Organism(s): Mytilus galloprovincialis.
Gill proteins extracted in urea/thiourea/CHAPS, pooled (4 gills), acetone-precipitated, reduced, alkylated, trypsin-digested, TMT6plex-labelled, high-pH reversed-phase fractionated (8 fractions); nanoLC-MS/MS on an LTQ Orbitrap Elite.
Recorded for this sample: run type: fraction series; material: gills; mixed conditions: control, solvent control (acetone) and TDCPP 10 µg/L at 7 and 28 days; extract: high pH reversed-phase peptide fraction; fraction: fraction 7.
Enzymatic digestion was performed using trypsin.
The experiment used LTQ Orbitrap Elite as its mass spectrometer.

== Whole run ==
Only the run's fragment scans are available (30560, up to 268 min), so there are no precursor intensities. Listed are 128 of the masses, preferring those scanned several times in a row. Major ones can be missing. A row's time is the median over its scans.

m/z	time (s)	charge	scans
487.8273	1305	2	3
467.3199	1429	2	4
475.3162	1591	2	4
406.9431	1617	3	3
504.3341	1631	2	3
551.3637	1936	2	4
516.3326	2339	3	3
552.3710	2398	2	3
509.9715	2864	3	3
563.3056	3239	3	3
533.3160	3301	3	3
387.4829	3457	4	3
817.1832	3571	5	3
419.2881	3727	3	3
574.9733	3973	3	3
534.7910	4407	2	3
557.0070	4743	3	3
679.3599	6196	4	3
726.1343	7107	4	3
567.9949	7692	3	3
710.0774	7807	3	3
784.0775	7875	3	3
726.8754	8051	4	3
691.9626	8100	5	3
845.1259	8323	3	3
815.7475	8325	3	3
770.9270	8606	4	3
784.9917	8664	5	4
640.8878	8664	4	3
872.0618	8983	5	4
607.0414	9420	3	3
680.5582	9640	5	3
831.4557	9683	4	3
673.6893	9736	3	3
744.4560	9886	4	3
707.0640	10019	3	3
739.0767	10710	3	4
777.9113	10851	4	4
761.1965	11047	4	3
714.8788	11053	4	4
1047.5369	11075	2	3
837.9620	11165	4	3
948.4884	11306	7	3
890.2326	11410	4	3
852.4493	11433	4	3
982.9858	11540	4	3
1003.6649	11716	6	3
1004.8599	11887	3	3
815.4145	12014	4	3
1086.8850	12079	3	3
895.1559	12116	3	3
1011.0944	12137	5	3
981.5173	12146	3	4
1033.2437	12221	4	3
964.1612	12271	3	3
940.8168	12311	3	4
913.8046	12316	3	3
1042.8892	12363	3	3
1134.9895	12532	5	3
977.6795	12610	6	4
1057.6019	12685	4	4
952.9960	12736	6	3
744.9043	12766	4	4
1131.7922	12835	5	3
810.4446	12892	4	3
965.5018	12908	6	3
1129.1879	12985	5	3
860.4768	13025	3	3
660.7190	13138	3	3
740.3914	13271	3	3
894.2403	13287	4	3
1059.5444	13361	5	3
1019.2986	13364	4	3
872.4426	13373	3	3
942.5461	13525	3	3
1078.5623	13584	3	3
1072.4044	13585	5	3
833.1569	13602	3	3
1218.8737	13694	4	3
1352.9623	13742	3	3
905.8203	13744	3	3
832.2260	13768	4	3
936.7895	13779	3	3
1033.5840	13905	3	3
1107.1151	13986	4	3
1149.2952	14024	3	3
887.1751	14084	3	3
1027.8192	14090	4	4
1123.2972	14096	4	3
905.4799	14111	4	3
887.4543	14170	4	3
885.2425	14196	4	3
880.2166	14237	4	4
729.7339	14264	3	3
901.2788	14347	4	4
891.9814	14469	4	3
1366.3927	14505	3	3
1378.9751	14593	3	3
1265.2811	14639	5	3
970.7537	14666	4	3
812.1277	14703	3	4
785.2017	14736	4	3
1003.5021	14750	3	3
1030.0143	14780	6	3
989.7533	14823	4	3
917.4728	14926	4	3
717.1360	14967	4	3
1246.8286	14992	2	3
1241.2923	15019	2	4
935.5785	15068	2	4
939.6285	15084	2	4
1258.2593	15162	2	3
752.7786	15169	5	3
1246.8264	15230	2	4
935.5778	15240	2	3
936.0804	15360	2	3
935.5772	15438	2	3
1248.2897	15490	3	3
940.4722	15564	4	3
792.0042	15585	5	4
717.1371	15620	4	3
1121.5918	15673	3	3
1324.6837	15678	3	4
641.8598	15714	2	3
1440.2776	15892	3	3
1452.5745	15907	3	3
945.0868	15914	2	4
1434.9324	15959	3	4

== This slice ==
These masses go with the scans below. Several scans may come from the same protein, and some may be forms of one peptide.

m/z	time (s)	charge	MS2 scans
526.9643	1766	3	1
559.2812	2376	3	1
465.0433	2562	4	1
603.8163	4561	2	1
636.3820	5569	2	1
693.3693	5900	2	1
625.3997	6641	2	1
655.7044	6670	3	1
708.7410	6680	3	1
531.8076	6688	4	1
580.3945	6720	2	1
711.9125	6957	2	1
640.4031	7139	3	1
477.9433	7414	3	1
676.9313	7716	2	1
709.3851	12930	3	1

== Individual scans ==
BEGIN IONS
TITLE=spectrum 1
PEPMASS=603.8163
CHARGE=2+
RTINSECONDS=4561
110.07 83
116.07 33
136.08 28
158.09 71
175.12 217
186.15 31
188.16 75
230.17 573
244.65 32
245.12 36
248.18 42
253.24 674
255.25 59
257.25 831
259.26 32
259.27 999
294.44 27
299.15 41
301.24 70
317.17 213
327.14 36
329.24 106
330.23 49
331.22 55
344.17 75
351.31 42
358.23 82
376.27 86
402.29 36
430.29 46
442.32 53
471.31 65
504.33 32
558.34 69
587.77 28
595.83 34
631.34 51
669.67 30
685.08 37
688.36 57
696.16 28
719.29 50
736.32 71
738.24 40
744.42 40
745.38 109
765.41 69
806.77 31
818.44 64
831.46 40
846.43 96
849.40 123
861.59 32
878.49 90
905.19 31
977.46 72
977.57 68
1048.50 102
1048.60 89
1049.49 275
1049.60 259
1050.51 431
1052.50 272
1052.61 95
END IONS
Leading candidate: [+229.1629]-QIC[+57.0215]GGTWR (highly likely)
Identified fragments:
175.12,y1
736.32,y6
849.40,y7
358.23,b1
471.31,b2
631.34,b3
688.36,b4
745.38,b5
846.43,b6
158.09,y1-NH3
344.17,y2-NH3
719.29,y6-NH3
330.23,a1
818.44,a6
230.17,whole tag

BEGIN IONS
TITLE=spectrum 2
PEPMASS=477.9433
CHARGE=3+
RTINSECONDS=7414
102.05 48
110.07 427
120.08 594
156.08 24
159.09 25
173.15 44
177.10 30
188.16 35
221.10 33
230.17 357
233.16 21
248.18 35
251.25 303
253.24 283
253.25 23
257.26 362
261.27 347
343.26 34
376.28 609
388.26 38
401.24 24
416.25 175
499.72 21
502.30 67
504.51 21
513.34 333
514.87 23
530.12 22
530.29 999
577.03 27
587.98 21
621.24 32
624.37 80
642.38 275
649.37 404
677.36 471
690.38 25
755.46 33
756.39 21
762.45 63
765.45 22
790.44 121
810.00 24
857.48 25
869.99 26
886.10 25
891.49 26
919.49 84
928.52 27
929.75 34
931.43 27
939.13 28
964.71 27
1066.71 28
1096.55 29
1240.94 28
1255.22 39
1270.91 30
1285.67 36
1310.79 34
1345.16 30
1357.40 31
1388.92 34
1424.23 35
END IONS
Leading candidate: [+229.1629]-WNFLEHK[+229.1629] (almost certain)
Identified fragments:
376.28,y1
513.34,y2
642.38,y3
755.46,y4
416.25,b1
530.29,b2
677.36,b3
790.44,b4
919.49,b5
624.37,y3-H2O
388.26,a1
502.30,a2
649.37,a3
762.45,a4
891.49,a5
102.05,imm E
110.07,imm H
120.08,imm F
159.09,imm W
230.17,whole tag

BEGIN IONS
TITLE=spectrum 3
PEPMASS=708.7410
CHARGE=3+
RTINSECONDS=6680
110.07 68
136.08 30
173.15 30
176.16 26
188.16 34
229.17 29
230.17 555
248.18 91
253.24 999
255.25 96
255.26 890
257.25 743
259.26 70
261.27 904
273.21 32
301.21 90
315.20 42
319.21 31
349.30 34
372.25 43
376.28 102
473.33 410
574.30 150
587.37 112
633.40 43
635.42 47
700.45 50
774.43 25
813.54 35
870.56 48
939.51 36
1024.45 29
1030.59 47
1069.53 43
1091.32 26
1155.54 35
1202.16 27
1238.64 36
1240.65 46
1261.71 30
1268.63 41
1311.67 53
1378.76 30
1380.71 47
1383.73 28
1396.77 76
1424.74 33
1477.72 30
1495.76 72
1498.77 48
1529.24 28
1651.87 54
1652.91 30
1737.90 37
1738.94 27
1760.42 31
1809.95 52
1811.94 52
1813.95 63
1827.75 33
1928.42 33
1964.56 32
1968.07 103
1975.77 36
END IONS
Leading candidate: [+229.1629]-AASDK[+229.1629]YC[+57.0215]GLLNPK[+229.1629] (almost certain)
Identified fragments:
376.28,y1
473.33,y2
587.37,y3
700.45,y4
813.54,y5
870.56,y6
1030.59,y7
301.21,b1
372.25,b2
574.30,b4
1311.67,b8
1424.74,b9
1651.87,b11
273.21,a1
1396.77,a9
136.08,imm Y
230.17,whole tag

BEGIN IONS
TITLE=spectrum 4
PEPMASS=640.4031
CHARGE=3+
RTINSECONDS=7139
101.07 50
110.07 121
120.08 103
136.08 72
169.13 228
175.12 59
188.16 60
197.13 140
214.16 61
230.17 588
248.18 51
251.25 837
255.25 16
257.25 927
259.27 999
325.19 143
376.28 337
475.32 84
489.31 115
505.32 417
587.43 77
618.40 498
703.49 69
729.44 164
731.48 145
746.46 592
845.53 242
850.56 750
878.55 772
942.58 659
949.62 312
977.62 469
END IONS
Leading candidate: [+229.1629]-K[+229.1629]GSFVPVQLEK[+229.1629] (almost certain)
Identified fragments:
376.28,y1
505.32,y2
618.40,y3
746.46,y4
845.53,y5
942.58,y6
587.43,b1
731.48,b3
878.55,b4
977.62,b5
489.31,b5++
729.44,y4-NH3
703.49,a3
850.56,a4
949.62,a5
169.13,internal VP-CO
197.13,internal VP
325.19,internal PVQ
101.07,imm Q
120.08,imm F
230.17,whole tag

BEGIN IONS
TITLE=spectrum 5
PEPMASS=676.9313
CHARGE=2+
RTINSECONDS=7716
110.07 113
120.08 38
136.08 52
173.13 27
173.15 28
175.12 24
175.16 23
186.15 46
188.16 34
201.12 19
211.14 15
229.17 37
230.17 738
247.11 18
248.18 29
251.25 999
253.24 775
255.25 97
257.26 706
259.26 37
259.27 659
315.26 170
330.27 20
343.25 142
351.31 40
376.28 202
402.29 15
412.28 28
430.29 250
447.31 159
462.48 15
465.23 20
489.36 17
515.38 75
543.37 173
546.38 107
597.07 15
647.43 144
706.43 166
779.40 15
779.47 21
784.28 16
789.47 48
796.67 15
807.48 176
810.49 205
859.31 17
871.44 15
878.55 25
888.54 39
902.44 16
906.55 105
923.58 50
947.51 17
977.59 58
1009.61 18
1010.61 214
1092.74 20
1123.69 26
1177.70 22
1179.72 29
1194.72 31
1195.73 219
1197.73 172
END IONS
Leading candidate: [+229.1629]-ISIYTVAK[+229.1629] (almost certain)
Identified fragments:
376.28,y1
447.31,y2
546.38,y3
647.43,y4
810.49,y5
923.58,y6
1010.61,y7
343.25,b1
430.29,b2
543.37,b3
706.43,b4
807.48,b5
906.55,b6
977.59,b7
412.28,b2-H2O
789.47,b5-H2O
888.54,b6-H2O
315.26,a1
402.29,a2
515.38,a3
878.55,a6
465.23,internal SIYT
136.08,imm Y
230.17,whole tag

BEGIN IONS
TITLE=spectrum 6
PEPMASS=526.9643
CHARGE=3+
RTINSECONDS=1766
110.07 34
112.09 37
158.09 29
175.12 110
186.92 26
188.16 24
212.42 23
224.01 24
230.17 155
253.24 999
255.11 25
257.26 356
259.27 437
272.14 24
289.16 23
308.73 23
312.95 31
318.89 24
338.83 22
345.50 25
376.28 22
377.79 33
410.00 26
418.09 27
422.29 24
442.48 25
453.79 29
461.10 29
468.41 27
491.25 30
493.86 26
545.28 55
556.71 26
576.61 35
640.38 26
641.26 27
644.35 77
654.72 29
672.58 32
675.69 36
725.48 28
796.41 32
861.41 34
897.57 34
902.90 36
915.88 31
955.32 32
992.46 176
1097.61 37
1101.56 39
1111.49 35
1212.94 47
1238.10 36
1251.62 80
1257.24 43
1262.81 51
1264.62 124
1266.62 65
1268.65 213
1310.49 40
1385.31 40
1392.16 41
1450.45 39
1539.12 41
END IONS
Leading candidate: [+229.1629]-K[+229.1629]SC[+57.0215]TVAANNR (highly likely)
Identified fragments:
175.12,y1
289.16,y2
545.28,y5
644.35,y6
992.46,y9
158.09,y1-NH3
272.14,y2-NH3
112.09,imm R-NH3
230.17,whole tag

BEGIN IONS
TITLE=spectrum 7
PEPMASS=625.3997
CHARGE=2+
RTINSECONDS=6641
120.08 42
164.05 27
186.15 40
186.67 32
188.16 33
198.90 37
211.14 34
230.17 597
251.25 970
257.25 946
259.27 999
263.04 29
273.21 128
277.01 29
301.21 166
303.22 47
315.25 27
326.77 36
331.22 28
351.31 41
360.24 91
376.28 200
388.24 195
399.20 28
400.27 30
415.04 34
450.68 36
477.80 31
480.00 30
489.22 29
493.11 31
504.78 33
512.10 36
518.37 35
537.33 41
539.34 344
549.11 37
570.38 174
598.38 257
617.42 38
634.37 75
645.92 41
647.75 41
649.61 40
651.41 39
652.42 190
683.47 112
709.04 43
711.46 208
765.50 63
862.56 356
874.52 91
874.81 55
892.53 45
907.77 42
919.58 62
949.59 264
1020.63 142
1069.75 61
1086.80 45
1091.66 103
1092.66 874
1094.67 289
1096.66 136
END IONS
Leading candidate: [+229.1629]-ASPLLYK[+229.1629] (almost certain)
Identified fragments:
376.28,y1
539.34,y2
652.42,y3
765.50,y4
862.56,y5
949.59,y6
301.21,b1
388.24,b2
598.38,b4
711.46,b5
874.52,b6
273.21,a1
360.24,a2
570.38,a4
683.47,a5
230.17,whole tag

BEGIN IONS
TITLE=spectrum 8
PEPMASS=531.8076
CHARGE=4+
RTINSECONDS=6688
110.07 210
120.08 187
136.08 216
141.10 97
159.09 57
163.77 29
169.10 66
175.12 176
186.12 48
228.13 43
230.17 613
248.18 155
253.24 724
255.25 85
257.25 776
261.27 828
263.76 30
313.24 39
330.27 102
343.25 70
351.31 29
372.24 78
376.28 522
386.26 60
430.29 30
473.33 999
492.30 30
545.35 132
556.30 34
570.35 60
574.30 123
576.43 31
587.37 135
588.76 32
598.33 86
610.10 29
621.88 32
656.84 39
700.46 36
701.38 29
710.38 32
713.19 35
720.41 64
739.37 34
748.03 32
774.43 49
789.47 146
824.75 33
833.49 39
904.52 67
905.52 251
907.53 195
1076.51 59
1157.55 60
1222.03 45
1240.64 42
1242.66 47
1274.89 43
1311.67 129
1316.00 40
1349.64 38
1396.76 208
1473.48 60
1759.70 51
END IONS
Same neutral mass as scan 3, at another charge and at about the same time. Recurring here: scan 3's b2, b4, b8, y1, y2, y3 and y4.
Leading candidate: [+229.1629]-AASDK[+229.1629]YC[+57.0215]GLLNPK[+229.1629] (almost certain)
Identified fragments:
376.28,y1
473.33,y2
587.37,y3
700.46,y4
833.49,y10++
372.24,b2
574.30,b4
1311.67,b8
570.35,y3-NH3
556.30,b4-H2O
136.08,imm Y
230.17,whole tag

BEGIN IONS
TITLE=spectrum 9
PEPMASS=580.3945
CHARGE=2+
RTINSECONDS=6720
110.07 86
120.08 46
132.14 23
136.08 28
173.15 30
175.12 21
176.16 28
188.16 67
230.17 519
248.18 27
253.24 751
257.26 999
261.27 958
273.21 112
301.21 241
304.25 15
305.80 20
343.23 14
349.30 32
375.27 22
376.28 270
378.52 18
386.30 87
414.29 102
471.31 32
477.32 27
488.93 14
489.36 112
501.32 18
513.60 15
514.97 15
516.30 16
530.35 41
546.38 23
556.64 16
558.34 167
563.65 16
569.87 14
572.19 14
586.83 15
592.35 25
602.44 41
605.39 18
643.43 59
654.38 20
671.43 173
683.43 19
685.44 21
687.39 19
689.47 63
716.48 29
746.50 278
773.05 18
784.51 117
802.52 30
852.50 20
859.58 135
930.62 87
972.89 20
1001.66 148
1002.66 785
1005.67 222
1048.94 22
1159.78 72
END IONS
Leading candidate: [+229.1629]-AIGSIIK[+229.1629] (almost certain)
Identified fragments:
376.28,y1
489.36,y2
602.44,y3
689.47,y4
746.50,y5
859.58,y6
301.21,b1
414.29,b2
471.31,b3
558.34,b4
671.43,b5
784.51,b6
273.21,a1
386.30,a2
530.35,a4
643.43,a5
1159.78,precursor
230.17,whole tag

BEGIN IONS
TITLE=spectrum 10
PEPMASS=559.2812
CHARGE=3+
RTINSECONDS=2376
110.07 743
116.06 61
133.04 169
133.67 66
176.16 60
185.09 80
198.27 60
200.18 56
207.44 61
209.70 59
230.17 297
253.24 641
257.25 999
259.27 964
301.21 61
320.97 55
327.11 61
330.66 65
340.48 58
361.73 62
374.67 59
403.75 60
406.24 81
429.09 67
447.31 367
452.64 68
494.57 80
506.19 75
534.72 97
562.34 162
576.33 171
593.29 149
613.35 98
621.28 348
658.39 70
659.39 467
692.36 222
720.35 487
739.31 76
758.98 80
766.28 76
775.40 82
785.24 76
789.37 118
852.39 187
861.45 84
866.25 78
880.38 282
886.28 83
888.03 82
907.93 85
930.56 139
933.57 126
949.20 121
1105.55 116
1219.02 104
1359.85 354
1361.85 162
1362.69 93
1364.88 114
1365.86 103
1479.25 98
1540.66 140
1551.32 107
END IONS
Leading candidate: [+229.1629]-C[+57.0215]GSSVC[+57.0215]HPDAK[+229.1629] (almost certain)
Identified fragments:
447.31,y2
562.34,y3
659.39,y4
621.28,b4
720.35,b5
880.38,b6
593.29,a4
692.36,a5
852.39,a6
110.07,imm H
133.04,imm C(cam)
230.17,whole tag

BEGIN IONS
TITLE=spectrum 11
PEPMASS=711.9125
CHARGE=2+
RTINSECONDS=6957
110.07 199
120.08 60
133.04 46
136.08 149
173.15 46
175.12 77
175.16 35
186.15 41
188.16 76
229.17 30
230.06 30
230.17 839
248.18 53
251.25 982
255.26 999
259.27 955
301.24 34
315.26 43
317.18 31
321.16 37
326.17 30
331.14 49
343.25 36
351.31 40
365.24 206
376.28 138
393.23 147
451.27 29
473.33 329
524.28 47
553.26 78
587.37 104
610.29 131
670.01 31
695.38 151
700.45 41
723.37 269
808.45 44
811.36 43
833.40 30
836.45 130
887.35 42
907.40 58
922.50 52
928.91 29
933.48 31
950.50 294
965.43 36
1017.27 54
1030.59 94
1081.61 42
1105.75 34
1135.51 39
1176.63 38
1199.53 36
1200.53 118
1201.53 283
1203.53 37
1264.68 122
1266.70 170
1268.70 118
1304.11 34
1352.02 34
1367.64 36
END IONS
Against scan 3, the neutral mass is about 701.39 Da lighter. Recurring here: that scan's y1, y2, y3, y4 and y7. Moved by the same mass: scan 3's b8 to 610.29 (b3 here), b11 to 950.50 (b6 here).
Leading candidate: [+229.1629]-YC[+57.0215]GLLNPK[+229.1629] (almost certain)
Identified fragments:
376.28,y1
473.33,y2
587.37,y3
700.45,y4
1030.59,y7
393.23,b1
553.26,b2
610.29,b3
723.37,b4
836.45,b5
950.50,b6
933.48,b6-NH3
365.24,a1
695.38,a4
808.45,a5
922.50,a6
331.14,internal C[+57.0215]GL
133.04,imm C(cam)
136.08,imm Y
230.17,whole tag

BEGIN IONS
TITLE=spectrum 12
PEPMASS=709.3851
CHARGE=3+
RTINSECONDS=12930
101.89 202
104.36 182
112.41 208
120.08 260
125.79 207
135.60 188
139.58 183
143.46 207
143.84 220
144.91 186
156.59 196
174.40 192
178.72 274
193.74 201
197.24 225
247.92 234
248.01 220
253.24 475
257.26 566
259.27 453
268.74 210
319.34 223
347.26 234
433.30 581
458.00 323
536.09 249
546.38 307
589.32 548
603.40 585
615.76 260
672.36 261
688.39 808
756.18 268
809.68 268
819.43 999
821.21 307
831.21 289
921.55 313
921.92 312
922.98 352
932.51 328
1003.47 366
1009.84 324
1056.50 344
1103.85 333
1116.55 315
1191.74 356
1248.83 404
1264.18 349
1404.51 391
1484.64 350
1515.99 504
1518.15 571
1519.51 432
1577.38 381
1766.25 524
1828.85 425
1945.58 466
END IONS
Leading candidate: [+229.1629]-IMDVMLDSFNQGLGK[+229.1629] (almost certain)
Identified fragments:
433.30,y2
546.38,y3
603.40,y4
589.32,b3
688.39,b4
819.43,b5
932.51,b6
120.08,imm F

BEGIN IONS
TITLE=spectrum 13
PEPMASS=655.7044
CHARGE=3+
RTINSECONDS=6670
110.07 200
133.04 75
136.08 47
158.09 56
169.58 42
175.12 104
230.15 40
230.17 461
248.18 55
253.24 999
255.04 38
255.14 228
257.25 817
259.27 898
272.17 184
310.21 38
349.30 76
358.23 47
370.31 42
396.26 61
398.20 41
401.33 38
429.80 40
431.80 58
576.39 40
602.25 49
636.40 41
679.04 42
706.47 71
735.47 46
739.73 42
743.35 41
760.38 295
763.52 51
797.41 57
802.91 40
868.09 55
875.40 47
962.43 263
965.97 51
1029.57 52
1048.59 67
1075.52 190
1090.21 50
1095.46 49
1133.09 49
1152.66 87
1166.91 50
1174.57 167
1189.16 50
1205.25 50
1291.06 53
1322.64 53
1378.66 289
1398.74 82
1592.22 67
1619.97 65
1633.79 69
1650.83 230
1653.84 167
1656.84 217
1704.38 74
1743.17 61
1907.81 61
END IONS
Leading candidate: [+229.1629]-K[+229.1629]GFVLSDNTC[+57.0215]IPR (almost certain)
Identified fragments:
175.12,y1
272.17,y2
760.38,y6
875.40,y7
962.43,y8
1075.52,y9
1174.57,y10
1378.66,y12
396.26,b3++
158.09,y1-NH3
255.14,y2-NH3
743.35,y6-NH3
763.52,a3
133.04,imm C(cam)
230.17,whole tag

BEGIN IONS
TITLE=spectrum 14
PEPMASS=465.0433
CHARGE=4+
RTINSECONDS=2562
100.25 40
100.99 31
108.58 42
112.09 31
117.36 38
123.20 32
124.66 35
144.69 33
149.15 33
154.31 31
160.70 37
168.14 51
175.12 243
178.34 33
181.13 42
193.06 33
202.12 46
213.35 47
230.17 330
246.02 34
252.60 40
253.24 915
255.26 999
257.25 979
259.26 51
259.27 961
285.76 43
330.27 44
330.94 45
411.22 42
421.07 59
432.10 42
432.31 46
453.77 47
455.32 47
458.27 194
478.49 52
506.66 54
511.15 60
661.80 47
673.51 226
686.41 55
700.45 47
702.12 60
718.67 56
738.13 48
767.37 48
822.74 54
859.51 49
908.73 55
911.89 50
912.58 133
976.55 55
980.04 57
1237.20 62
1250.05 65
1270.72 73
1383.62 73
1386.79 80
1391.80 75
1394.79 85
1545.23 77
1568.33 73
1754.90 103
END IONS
Leading candidate: [+229.1629]-K[+229.1629]AGETPK[+229.1629]PVSR (highly likely)
Identified fragments:
175.12,y1
458.27,y4
912.58,y6
1270.72,y10
700.45,b7++
112.09,imm R-NH3
230.17,whole tag

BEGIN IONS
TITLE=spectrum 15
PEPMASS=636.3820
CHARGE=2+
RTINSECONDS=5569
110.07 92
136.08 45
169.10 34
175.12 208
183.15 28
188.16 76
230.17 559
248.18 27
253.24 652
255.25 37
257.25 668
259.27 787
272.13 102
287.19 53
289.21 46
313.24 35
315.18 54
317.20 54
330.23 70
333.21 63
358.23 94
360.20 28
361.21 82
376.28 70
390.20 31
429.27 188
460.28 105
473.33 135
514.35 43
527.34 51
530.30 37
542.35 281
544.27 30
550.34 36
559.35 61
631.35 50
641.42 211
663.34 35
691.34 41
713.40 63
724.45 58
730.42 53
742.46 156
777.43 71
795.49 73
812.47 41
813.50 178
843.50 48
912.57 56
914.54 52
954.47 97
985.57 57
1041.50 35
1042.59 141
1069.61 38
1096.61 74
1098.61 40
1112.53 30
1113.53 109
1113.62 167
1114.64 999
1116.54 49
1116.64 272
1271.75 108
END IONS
Leading candidate: [+229.1629]-GAAIVTAVANR (highly likely)
Identified fragments:
175.12,y1
360.20,y3
530.30,y5
631.35,y6
730.42,y7
843.50,y8
914.54,y9
985.57,y10
287.19,b1
358.23,b2
429.27,b3
542.35,b4
641.42,b5
742.46,b6
813.50,b7
912.57,b8
272.13,y2-NH3
724.45,b6-H2O
795.49,b7-H2O
330.23,a2
514.35,a4
1271.75,precursor
230.17,whole tag

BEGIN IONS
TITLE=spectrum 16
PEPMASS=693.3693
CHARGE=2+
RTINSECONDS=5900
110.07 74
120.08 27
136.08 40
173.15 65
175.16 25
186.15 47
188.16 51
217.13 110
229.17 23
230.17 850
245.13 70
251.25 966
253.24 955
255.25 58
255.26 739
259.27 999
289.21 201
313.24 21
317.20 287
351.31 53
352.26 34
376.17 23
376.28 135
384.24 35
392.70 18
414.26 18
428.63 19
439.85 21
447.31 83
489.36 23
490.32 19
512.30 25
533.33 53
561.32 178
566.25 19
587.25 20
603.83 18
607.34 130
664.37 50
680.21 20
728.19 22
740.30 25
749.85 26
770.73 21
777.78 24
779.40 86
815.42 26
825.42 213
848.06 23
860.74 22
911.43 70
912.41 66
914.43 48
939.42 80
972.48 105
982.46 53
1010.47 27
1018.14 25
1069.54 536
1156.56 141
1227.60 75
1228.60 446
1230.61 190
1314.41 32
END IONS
Leading candidate: [+229.1629]-SPFMSC[+57.0215]AK[+229.1629] (almost certain)
Identified fragments:
376.28,y1
447.31,y2
607.34,y3
825.42,y5
972.48,y6
1069.54,y7
317.20,b1
414.26,b2
561.32,b3
779.40,b5
939.42,b6
1010.47,b7
289.21,a1
533.33,a3
911.43,a6
982.46,a7
376.17,internal PFM
120.08,imm F
230.17,whole tag

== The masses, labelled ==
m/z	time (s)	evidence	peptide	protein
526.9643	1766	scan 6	[+229.1629]-K[+229.1629]SC[+57.0215]TVAANNR	Zonadhesin (A0A8B6D481)
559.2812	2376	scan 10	[+229.1629]-C[+57.0215]GSSVC[+57.0215]HPDAK[+229.1629]	Zonadhesin (A0A8B6D481)
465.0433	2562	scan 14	[+229.1629]-K[+229.1629]AGETPK[+229.1629]PVSR	LIM zinc-binding domain-containing protein (A0A8B6GV25)
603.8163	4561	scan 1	[+229.1629]-QIC[+57.0215]GGTWR	Zonadhesin (A0A8B6D481)
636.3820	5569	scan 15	[+229.1629]-GAAIVTAVANR	Phosphotransferase (A0A8B6EG96)
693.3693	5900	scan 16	[+229.1629]-SPFMSC[+57.0215]AK[+229.1629]	Zonadhesin (A0A8B6D481)
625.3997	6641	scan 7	[+229.1629]-ASPLLYK[+229.1629]	Alpha/beta hydrolase fold-3 domain-containing protein (A0A8B6FEK5)
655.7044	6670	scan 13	[+229.1629]-K[+229.1629]GFVLSDNTC[+57.0215]IPR	Zonadhesin (A0A8B6D481)
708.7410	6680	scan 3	[+229.1629]-AASDK[+229.1629]YC[+57.0215]GLLNPK[+229.1629]	Zonadhesin (A0A8B6D481)
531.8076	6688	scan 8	[+229.1629]-AASDK[+229.1629]YC[+57.0215]GLLNPK[+229.1629]	Zonadhesin (A0A8B6D481)
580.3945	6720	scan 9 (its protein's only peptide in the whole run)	[+229.1629]-AIGSIIK[+229.1629]	GTP-binding protein 1 (A0A3L5TTW6) (rests on one peptide)
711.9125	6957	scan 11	[+229.1629]-YC[+57.0215]GLLNPK[+229.1629]	Zonadhesin (A0A8B6D481)
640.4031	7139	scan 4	[+229.1629]-K[+229.1629]GSFVPVQLEK[+229.1629]	LIM zinc-binding domain-containing protein (A0A8B6GV25)
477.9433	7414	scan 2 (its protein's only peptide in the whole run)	[+229.1629]-WNFLEHK[+229.1629]	DNA topoisomerase I (A0A8B6CL61) (rests on one peptide)
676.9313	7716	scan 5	[+229.1629]-ISIYTVAK[+229.1629]	Zonadhesin (A0A8B6D481)
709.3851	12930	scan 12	[+229.1629]-IMDVMLDSFNQGLGK[+229.1629]	Phosphotransferase (A0A8B6EG96)

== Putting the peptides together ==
- Scans 1, 3, 5, 6, 8, 10, 11, 13 and 16: 8 peptides of Zonadhesin (MGAL_10B036615, A0A8B6D481). These scans cover residues 85-94, 313-328, 995-1007, 1188-1198, 1422-1434 and 1438-1445 of its 2485 residues.
- Scans 4 and 14: 2 peptides of LIM zinc-binding domain-containing protein (MGAL_10B005440, A0A8B6GV25). These scans cover residues 577-587 and 614-624 of its 700 residues.
- Scans 12 and 15: 2 peptides of Phosphotransferase (MGAL_10B064361, A0A8B6EG96). These scans cover residues 60-74 and 471-481 of its 500 residues.